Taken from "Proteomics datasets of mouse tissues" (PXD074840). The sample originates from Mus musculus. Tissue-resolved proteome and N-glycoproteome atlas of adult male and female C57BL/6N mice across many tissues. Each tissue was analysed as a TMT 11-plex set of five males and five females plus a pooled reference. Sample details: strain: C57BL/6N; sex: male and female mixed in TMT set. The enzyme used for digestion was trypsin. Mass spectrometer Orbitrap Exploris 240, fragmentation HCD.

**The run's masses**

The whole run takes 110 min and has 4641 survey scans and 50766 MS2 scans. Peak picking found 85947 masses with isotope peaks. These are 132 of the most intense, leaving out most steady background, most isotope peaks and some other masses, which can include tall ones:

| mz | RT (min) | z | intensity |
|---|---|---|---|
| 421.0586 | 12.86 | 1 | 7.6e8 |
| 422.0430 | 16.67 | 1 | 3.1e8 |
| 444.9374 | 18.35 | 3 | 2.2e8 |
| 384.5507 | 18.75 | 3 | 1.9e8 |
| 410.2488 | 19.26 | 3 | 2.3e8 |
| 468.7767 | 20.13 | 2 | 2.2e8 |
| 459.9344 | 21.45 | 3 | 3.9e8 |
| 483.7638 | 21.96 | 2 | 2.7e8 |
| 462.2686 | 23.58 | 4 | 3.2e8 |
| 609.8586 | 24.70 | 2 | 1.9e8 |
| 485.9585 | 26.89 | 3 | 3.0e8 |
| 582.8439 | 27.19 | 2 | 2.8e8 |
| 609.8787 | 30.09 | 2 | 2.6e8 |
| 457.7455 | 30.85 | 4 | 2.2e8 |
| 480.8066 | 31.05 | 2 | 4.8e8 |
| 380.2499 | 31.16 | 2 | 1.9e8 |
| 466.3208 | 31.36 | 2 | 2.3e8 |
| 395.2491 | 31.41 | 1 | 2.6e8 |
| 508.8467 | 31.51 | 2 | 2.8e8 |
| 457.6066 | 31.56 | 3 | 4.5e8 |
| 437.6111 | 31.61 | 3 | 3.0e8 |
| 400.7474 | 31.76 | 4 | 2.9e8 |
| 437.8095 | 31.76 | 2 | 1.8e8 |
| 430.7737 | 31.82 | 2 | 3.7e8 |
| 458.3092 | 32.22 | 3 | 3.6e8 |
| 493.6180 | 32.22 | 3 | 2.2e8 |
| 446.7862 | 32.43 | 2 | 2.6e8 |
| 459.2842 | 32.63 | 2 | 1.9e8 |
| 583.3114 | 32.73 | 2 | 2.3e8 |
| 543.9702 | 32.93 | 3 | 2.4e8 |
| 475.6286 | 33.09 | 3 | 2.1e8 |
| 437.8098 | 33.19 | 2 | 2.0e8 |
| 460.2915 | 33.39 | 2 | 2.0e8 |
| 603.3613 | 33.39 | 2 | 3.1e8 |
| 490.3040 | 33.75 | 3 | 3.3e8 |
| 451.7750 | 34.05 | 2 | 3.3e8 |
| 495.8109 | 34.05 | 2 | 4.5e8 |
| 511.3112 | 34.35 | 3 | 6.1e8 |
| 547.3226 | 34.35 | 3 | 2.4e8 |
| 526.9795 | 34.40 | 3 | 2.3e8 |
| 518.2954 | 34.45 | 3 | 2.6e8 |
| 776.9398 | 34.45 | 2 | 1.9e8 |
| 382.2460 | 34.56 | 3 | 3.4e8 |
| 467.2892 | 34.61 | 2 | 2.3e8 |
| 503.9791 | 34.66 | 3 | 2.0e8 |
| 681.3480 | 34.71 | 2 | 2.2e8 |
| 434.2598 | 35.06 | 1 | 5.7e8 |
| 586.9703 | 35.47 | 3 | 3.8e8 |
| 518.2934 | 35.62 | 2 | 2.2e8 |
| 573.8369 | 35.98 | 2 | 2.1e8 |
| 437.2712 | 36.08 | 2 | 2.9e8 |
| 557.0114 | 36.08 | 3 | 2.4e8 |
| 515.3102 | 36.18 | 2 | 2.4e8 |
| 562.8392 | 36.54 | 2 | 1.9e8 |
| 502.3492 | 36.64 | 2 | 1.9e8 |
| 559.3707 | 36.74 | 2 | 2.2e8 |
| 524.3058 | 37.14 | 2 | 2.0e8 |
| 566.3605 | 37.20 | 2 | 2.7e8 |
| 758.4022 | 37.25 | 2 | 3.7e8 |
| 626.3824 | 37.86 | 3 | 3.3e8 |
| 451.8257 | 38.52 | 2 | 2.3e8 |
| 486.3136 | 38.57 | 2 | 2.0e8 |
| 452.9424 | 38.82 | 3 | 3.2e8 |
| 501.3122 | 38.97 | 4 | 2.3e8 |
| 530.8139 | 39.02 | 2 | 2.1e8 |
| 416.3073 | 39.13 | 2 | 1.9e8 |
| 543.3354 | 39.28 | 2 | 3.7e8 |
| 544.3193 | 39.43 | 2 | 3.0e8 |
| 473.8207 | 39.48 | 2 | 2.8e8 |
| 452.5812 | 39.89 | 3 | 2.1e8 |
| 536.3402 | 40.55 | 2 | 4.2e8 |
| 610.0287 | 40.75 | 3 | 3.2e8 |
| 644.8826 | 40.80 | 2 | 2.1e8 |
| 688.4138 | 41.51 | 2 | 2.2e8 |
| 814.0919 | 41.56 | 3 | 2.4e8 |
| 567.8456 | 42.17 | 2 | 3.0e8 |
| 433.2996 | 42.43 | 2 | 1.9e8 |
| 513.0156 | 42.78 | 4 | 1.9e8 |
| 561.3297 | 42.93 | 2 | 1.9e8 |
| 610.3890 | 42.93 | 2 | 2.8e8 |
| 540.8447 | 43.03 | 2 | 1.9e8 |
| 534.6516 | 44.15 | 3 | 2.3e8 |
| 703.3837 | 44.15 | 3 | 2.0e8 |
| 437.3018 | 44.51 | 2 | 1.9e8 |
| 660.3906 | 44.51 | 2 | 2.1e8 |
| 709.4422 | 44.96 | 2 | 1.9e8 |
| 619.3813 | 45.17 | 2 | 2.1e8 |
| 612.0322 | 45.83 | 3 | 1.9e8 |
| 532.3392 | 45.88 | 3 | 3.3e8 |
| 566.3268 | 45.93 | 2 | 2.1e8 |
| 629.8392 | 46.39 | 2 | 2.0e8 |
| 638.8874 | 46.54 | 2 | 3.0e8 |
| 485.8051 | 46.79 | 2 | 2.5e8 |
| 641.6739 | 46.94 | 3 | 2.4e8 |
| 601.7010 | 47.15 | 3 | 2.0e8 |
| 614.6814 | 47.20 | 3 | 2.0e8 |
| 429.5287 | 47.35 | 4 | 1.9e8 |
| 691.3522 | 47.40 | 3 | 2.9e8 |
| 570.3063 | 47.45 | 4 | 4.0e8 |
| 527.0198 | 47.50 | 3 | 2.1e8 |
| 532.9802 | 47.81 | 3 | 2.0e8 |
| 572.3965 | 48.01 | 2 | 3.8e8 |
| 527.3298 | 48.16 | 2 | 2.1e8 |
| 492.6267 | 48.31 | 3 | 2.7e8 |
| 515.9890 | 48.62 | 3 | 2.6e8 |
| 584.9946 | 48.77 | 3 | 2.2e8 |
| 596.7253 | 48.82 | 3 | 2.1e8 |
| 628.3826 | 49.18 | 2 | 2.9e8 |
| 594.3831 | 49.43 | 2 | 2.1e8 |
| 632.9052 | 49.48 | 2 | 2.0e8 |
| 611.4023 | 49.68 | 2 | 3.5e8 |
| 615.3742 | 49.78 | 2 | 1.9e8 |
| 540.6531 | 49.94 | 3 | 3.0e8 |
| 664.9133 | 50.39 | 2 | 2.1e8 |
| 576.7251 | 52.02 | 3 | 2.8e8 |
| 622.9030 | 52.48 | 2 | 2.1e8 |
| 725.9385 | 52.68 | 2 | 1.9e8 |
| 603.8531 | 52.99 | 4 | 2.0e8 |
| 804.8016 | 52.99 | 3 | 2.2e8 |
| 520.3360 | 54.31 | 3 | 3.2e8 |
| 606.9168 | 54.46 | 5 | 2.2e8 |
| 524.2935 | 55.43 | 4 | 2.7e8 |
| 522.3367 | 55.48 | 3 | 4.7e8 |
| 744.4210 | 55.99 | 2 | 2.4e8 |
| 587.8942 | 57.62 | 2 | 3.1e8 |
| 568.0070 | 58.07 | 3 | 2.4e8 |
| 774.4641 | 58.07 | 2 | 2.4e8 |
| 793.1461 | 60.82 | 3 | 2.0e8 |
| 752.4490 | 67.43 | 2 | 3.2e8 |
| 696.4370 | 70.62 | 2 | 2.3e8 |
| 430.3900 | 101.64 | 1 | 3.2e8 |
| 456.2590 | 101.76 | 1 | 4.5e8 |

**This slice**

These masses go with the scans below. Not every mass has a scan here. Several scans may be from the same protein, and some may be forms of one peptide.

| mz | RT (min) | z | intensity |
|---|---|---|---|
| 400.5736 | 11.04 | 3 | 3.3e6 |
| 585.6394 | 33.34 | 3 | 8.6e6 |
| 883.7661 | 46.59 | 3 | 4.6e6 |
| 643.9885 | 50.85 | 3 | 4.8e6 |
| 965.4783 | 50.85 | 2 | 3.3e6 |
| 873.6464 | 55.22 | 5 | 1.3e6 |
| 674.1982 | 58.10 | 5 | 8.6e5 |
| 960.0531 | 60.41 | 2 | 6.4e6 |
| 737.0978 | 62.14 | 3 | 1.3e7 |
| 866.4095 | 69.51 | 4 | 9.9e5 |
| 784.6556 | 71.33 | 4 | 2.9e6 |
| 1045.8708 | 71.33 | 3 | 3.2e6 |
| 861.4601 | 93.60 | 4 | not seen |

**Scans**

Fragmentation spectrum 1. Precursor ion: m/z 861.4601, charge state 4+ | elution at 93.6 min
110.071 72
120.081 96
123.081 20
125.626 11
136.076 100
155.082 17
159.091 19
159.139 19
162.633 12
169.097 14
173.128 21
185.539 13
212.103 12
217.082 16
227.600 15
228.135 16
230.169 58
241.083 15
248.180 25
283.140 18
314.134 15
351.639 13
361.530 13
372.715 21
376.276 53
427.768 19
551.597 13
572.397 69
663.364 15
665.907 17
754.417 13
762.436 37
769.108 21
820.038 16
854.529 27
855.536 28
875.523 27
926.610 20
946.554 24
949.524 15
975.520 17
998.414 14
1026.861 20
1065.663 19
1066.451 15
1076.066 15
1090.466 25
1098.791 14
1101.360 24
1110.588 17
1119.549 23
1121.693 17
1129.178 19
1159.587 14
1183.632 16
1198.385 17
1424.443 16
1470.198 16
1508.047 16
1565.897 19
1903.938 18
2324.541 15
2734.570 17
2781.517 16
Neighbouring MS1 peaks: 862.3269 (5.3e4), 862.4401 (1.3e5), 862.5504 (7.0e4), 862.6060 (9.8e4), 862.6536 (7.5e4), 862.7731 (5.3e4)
Top candidate: unassigned

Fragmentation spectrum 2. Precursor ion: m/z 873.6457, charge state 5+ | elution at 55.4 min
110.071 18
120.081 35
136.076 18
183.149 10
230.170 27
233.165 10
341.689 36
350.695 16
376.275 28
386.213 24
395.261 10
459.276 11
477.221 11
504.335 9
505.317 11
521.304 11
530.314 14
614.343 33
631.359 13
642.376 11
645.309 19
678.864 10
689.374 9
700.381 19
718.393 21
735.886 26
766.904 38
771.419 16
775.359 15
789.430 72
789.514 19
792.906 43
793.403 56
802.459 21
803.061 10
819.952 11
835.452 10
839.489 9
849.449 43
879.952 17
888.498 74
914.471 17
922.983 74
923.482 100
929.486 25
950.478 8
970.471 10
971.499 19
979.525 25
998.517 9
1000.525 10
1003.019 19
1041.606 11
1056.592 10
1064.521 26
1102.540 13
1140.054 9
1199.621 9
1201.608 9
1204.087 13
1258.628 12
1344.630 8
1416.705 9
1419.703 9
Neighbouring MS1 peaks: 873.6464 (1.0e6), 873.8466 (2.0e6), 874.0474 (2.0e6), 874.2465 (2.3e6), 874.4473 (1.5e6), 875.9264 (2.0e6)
Top candidate: [TMT6plex]-SAAATSAVPAPNHQPEVFC[Carbamidomethyl]NQIFINNEWHDAVSRK[TMT6plex]
Probability: 0.99
Other contenders: -
Fragment ions: 923.482 y13^2 iso1, 922.983 y13^2, 888.498 b8, 789.430 b7, 793.403 y11^2 iso1, 792.906 y11^2, 849.449 y12^2, 766.904 b14^2, 120.081 immonium F, 614.343 y8^2, 376.275 y1, 230.170 whole tag, 735.886 y10^2, 929.486 b17^2, 979.525 y14^2, 718.393 b6, 789.514 y5, 700.381 b6-18, 645.309 internal PAPNHQ, 1003.019 b18^2, 110.071 immonium H, 879.952 b16^2, 914.471 y13-17^2, 771.419 b7-18, 530.314 b4, 1204.087 b21^2, 631.359 b5, 521.304 y7^2, 459.276 b3, 1041.606 y7, 477.221 internal PNHQ, 1056.592 b10, 395.261 y5^2, 678.864 y9^2, 1416.705 y21^2, 1140.054 b20^2

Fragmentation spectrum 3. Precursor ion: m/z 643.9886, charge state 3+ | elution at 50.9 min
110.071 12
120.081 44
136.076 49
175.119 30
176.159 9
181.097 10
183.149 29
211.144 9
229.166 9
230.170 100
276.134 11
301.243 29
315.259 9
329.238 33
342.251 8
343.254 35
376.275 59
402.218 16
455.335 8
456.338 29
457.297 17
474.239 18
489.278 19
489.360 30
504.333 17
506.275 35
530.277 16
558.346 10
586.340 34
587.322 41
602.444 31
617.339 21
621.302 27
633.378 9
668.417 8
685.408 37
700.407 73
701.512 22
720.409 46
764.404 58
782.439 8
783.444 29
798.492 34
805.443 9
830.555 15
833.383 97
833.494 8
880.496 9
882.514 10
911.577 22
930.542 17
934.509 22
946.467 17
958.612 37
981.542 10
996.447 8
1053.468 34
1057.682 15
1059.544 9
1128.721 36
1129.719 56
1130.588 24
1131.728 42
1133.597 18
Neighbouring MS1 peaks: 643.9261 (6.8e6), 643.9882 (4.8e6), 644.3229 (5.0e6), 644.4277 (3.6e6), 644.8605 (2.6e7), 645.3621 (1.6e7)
Top candidate: [TMT6plex]-GDQSTDYGIFQINSR
Probability: 0.99
Other contenders: -
Fragment ions: 230.170 whole tag, 833.383 b6, 764.404 y6, 136.076 immonium Y, 120.081 immonium F, 1053.468 b8, 175.119 y1, 934.509 y8, 617.339 y5, 489.278 y4, 402.218 b2, 530.277 b3, 996.447 b7
Probably mixed in: [TMT6plex]-VQEVLLK[TMT6plex] [z=2] - 376.275 y1, 457.297 b2, 489.360 y2, 586.340 b3, 602.444 y3, 685.408 b4, 701.512 y4, 798.492 b5, 830.555 y5, 911.577 b6, 958.612 y6

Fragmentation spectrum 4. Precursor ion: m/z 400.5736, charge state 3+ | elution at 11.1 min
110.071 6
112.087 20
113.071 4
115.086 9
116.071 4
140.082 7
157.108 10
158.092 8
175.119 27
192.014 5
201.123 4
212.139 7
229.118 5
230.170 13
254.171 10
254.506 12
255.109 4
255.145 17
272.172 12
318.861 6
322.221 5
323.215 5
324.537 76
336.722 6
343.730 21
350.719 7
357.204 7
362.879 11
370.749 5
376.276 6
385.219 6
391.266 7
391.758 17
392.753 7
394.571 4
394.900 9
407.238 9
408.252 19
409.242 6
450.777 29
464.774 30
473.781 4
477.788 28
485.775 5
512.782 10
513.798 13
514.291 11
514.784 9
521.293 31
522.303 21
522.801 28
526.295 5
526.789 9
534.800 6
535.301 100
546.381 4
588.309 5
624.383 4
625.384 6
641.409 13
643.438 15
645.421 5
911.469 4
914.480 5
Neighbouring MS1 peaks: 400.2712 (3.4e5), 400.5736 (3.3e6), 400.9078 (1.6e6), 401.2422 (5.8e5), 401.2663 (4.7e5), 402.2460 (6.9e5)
Top candidate: IDREGK[TMT6plex]PR
Probability: 0.95
Other contenders: -
Fragment ions: 535.301 y7-17^2, 324.537 y6^3, 464.774 b6^2, 477.788 y6-17^2, 175.119 y1, 343.730 y4^2, 112.087 immonium R-17, 408.252 y5^2, 255.145 y2-17, 230.170 whole tag, 272.172 y2, 362.879 y7^3, 157.108 y1-18, 394.900 prec-17^3, 158.092 y1-17, 385.219 b3, 229.118 b2, 201.123 a2, 394.571 prec-18^3

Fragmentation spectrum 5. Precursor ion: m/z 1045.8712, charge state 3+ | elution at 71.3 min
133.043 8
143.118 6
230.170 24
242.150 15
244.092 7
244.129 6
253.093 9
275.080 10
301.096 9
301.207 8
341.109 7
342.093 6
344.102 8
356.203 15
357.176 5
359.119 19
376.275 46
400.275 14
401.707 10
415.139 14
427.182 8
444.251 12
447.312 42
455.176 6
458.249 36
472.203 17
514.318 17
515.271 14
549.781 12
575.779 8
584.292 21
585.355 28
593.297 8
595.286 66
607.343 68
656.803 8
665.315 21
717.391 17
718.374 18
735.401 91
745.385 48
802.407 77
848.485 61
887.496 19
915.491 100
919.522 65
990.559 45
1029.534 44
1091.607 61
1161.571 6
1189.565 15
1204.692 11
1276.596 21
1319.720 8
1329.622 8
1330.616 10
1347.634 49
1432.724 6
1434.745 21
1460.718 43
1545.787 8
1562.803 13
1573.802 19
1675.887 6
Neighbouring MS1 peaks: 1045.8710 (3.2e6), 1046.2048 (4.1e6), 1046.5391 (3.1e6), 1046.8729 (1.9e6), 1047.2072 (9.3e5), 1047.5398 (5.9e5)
Top candidate: [TMT6plex]-AVNAC[Carbamidomethyl]GINC[Carbamidomethyl]SALLQDDITAAIQC[Carbamidomethyl]AK[TMT6plex]
Probability: 0.99
Other contenders: -
Fragment ions: 915.491 b7, 735.401 y4, 802.407 b6, 607.343 y3, 919.522 y6, 848.485 y5, 1091.607 y8, 1347.634 b11, 745.385 b5, 376.275 y1, 990.559 y7, 1029.534 b8, 1460.718 b12, 447.312 y2, 585.355 b4, 230.170 whole tag, 1276.596 b10, 1434.745 y11, 887.496 a7, 359.119 internal QDD, 1573.802 b13, 718.374 y4-17, 717.391 y4-18, 514.318 b3, 472.203 internal LQDD, 1189.565 b9, 242.150 internal LQ, 400.275 b2, 1562.803 y12, 1204.692 y9, 1330.616 b11-17, 275.080 internal NC[Carbamidomethyl], 1319.720 y10, 1329.622 b11-18, 1545.787 y12-17, 301.207 b1, 133.043 immonium C(cam), 244.092 internal QD, 244.129 internal TAA, 1675.887 y13, 1432.724 a12, 1161.571 a9, 357.176 internal LQD

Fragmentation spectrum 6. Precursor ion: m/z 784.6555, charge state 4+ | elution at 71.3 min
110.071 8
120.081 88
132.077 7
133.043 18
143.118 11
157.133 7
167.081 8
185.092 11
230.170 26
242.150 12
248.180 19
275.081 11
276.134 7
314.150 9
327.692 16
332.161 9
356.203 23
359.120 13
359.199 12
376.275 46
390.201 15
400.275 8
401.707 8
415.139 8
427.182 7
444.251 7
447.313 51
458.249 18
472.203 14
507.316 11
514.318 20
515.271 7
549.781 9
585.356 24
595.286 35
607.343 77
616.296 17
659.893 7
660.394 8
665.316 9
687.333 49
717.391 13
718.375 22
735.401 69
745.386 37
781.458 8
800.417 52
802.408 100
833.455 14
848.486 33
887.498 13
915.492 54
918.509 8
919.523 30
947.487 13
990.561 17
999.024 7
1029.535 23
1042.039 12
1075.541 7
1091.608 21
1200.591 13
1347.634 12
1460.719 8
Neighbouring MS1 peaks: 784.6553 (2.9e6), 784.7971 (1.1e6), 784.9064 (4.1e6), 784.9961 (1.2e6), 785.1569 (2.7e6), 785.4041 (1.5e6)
The same neutral mass as scan 5, at another charge and at about the same time. Recurring here: that scan's y1, y2, y3, y4, y5, y6, y7 and y8.
Top candidate: [TMT6plex]-AVNAC[Carbamidomethyl]GINC[Carbamidomethyl]SALLQDDITAAIQC[Carbamidomethyl]AK[TMT6plex]
Probability: 0.99
Other contenders: -
Fragment ions: 802.408 b6, 607.343 y3, 735.401 y4, 915.492 b7, 447.313 y2, 376.275 y1, 745.386 b5, 848.486 y5, 919.523 y6, 230.170 whole tag, 585.356 b4, 1029.535 b8, 718.375 y4-17, 1091.608 y8, 514.318 b3, 133.043 immonium C(cam), 990.561 y7, 472.203 internal LQDD, 359.120 internal QDD, 717.391 y4-18, 887.498 a7, 1347.634 b11, 242.150 internal LQ, 275.081 internal NC[Carbamidomethyl], 400.275 b2, 1460.719 b12

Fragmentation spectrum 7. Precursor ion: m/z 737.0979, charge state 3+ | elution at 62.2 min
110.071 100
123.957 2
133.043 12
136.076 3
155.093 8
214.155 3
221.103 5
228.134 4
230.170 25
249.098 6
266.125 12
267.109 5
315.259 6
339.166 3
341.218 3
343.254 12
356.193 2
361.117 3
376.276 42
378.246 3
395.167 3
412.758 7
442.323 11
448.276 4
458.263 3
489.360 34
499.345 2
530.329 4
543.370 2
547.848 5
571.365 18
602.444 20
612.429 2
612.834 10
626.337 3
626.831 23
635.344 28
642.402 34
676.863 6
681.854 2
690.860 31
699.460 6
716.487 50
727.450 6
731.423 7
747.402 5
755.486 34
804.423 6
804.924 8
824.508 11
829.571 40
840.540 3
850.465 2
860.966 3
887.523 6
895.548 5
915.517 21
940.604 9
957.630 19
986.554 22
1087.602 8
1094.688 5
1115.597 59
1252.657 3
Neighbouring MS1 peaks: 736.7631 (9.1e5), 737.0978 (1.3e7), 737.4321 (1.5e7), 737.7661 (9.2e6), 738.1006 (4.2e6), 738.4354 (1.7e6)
Top candidate: [TMT6plex]-LVEALC[Carbamidomethyl]AEHQINLIK[TMT6plex]
Probability: 0.99
Other contenders: -
Fragment ions: 110.071 immonium H, 1115.597 b8, 716.487 y4, 376.276 y1, 829.571 y5, 642.402 b4, 755.486 b5, 489.360 y2, 690.860 b10^2, 230.170 whole tag, 626.831 b9^2, 986.554 b7, 915.517 b6, 602.444 y3, 957.630 y6, 571.365 b3, 343.254 b1, 133.043 immonium C(cam), 266.125 internal HQ, 442.323 b2, 940.604 y6-17, 1087.602 a8, 804.924 b12^2 iso1, 731.423 prec-17^3, 699.460 y4-17, 887.523 a6, 804.423 b12^2, 315.259 a1, 249.098 internal EH-18, 267.109 internal EH, 547.848 y7^2, 1094.688 y7, 747.402 b11^2, 228.134 internal IN, 341.218 internal INL, 860.966 b13^2, 361.117 internal C[Carbamidomethyl]AE, 1252.657 b9, 395.167 internal EHQ, 681.854 b10-18^2, 356.193 internal QIN, 543.370 a3

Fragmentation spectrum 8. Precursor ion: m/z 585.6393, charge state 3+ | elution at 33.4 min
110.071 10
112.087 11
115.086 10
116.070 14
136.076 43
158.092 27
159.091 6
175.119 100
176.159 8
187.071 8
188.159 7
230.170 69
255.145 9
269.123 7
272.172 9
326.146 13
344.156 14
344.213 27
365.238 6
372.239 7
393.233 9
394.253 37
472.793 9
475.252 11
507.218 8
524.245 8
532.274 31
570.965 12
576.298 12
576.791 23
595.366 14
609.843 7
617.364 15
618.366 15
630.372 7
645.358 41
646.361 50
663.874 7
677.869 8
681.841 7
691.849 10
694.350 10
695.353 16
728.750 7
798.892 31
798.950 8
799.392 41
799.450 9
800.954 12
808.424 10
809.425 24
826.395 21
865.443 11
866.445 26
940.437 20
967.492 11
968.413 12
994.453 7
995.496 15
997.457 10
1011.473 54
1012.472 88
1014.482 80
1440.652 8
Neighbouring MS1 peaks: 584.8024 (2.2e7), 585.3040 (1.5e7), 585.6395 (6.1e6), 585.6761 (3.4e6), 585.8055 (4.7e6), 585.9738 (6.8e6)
Top candidate: [TMT6plex]-YWC[Carbamidomethyl]NDGK[TMT6plex]TPR
Probability: 0.99
Other contenders: -
Fragment ions: 175.119 y1, 230.170 whole tag, 136.076 immonium Y, 394.253 y5^2, 158.092 y1-17, 968.413 b5, 112.087 immonium R-17, 691.849 b7^2, 272.172 y2, 255.145 y2-17, 393.233 b1, 681.841 y9^2, 365.238 a1, 159.091 immonium W
Probably mixed in: [TMT6plex]-NMGLYGER [z=2] - 475.252 b2, 524.245 y4, 532.274 b3, 645.358 b4, 694.350 y6, 808.424 b5, 865.443 b6

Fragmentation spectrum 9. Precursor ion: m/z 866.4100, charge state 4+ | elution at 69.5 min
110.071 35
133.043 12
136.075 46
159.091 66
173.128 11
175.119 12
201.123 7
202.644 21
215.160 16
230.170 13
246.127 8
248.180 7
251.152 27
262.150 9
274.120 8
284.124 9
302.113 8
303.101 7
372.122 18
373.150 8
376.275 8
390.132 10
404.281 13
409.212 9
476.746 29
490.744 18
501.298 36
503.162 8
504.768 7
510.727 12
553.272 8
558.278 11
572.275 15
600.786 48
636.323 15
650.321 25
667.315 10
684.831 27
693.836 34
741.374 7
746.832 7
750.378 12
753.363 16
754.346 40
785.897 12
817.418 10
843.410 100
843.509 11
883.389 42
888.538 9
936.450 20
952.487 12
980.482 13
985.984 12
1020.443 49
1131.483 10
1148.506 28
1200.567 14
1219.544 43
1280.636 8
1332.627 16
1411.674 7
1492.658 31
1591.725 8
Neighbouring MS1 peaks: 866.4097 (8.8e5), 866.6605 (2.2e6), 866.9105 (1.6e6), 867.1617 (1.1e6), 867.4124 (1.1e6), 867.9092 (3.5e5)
Top candidate: [TMT6plex]-RN[Deamidated]GMAGYYGVSLADWVC[Carbamidomethyl]LAQHESNYNTR
Probability: 0.99
Other contenders: -
Fragment ions: 843.410 b14^2, 159.091 immonium W, 1020.443 y8, 600.786 b9^2, 136.075 immonium Y, 1219.544 y10, 883.389 y7, 754.346 y6, 501.298 b2, 110.071 immonium H, 693.836 b11^2, 1492.658 y12, 1148.506 y9, 251.152 b2^2, 684.831 b11-18^2, 650.321 b10^2, 936.450 b15^2, 490.744 b7^2, 1332.627 y11, 572.275 b8^2, 1200.567 b9, 230.170 whole tag, 980.482 b7, 510.727 y8^2, 750.378 b12^2, 785.897 b13^2, 175.119 y1, 133.043 immonium C(cam), 952.487 a7, 985.984 b16^2, 173.128 internal SL-28, 817.418 b6, 1131.483 y9-17, 667.315 y5, 409.212 b6^2, 1591.725 y13, 246.127 internal C[Carbamidomethyl]L-28, 302.113 internal DW, 553.272 y4, 274.120 internal C[Carbamidomethyl]L, 373.150 internal ADW, 201.123 internal SL, 746.832 y12^2, 741.374 b12-18^2

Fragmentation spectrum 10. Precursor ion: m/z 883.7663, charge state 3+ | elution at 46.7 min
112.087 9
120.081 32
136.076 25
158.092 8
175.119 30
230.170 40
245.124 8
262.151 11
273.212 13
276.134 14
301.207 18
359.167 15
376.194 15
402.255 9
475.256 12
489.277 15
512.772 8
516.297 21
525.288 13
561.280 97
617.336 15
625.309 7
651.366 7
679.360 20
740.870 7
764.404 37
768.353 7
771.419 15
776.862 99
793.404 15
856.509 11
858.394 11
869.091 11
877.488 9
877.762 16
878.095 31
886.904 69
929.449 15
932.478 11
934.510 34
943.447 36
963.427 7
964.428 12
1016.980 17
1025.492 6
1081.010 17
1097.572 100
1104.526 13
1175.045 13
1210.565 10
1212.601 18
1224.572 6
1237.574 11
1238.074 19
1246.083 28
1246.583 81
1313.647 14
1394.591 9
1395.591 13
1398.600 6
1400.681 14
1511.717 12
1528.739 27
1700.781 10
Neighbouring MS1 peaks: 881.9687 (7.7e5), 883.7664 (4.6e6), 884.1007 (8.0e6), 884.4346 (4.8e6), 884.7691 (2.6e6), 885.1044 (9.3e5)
Against scan 3, the neutral mass is about 719.33 Da heavier. The peaks in common include that scan's y1, y4, y5, y6 and y8.
Top candidate: [TMT6plex]-ATNYNRGDQSTDYGIFQINSR
Probability: 0.99
Other contenders: -
Fragment ions: 1097.572 y9, 776.862 b12^2, 561.280 b8^2, 886.904 b14^2, 230.170 whole tag, 764.404 y6, 943.447 b15^2, 934.510 y8, 120.081 immonium F, 878.095 prec-17^3, 175.119 y1, 1528.739 y13, 136.076 immonium Y, 516.297 b3, 679.360 b4, 1212.601 y10, 301.207 b1, 1016.980 b16^2, 1081.010 b17^2, 877.762 prec-18^3, 359.167 y3-17, 793.404 b5, 489.277 y4, 617.336 y5, 376.194 y3, 276.134 internal FQ, 1313.647 y11, 1400.681 y12, 1104.526 b8-17, 273.212 a1, 1175.045 y20^2, 1511.717 y13-17, 475.256 b6^2, 932.478 b6-17, 262.151 y2, 858.394 b13^2, 1700.781 y15, 877.488 y7, 402.255 b2, 112.087 immonium R-17, 245.124 y2-17, 158.092 y1-17, 651.366 a4, 625.309 b9^2, 768.353 b12-17^2

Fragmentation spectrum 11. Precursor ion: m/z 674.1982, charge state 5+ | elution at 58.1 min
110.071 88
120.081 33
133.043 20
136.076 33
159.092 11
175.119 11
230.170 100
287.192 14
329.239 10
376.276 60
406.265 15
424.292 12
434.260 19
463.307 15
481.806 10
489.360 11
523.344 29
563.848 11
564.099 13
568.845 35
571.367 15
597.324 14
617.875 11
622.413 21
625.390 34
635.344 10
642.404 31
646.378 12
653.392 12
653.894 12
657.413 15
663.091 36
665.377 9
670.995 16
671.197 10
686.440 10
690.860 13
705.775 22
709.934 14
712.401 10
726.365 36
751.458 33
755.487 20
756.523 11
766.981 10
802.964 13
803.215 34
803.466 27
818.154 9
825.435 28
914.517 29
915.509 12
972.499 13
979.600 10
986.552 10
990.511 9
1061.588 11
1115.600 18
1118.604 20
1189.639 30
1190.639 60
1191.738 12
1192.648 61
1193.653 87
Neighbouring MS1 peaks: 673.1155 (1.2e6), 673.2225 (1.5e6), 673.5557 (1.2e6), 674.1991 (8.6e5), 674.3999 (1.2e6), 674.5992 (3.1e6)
Against scan 7, the neutral mass is about 1157.68 Da heavier. Recurring here: that scan's b3, b4, b5, b6, b7, b8, b10^2 and y1.
Top candidate: [TMT6plex]-LVEALC[Carbamidomethyl]AEHQINLIK[TMT6plex]VDDNK[TMT6plex]K[TMT6plex]
Probability: 0.98
Other contenders: -
Fragment ions: 230.170 whole tag, 110.071 immonium H, 376.276 y1, 663.091 y11^3, 625.390 y10^3, 751.458 y13^3, 642.404 b4, 705.775 y12^3, 755.487 b5, 133.043 immonium C(cam), 1115.600 b8, 571.367 b3, 690.860 b10^2, 915.509 b6, 424.292 y3^2, 986.552 b7, 481.806 y4^2, 818.154 y15^3

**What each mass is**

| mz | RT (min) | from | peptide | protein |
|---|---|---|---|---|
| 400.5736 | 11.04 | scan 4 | IDREGK[TMT6plex]PR | Rps12 |
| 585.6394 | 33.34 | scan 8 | [TMT6plex]-YWC[Carbamidomethyl]NDGK[TMT6plex]TPR | Lyz2 (or a close relative) |
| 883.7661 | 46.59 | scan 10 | [TMT6plex]-ATNYNRGDQSTDYGIFQINSR | Lyz2 |
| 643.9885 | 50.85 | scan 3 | [TMT6plex]-GDQSTDYGIFQINSR | Lyz2 |
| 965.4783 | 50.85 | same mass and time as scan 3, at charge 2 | [TMT6plex]-GDQSTDYGIFQINSR | Lyz2 |
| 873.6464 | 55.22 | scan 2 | [TMT6plex]-SAAATSAVPAPNHQPEVFC[Carbamidomethyl]NQIFINNEWHDAVSRK[TMT6plex] | Aldh2 |
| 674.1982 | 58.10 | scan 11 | [TMT6plex]-LVEALC[Carbamidomethyl]AEHQINLIK[TMT6plex]VDDNK[TMT6plex]K[TMT6plex] | Rps12 |
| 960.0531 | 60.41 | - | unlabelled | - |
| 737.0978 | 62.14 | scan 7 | [TMT6plex]-LVEALC[Carbamidomethyl]AEHQINLIK[TMT6plex] | Rps12 |
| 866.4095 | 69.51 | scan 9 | [TMT6plex]-RN[Deamidated]GMAGYYGVSLADWVC[Carbamidomethyl]LAQHESNYNTR | Lyz2 |
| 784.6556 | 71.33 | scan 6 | [TMT6plex]-AVNAC[Carbamidomethyl]GINC[Carbamidomethyl]SALLQDDITAAIQC[Carbamidomethyl]AK[TMT6plex] | Lyz2 |
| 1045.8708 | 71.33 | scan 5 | [TMT6plex]-AVNAC[Carbamidomethyl]GINC[Carbamidomethyl]SALLQDDITAAIQC[Carbamidomethyl]AK[TMT6plex] | Lyz2 |
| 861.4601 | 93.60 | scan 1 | unlabelled | - |

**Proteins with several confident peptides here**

- Scans 3, 5, 6, 8, 9 and 10: 5 peptides of Lysozyme C-2 (Lyz2, P08905). These scans cover residues 32-115 of its 148 residues. 1 of the peptides could also come from a close relative.
- Scans 4, 7 and 11: 3 peptides of Small ribosomal subunit protein eS12 (Rps12, P63323). These scans cover residues 64-84 and 94-101 of its 132 residues.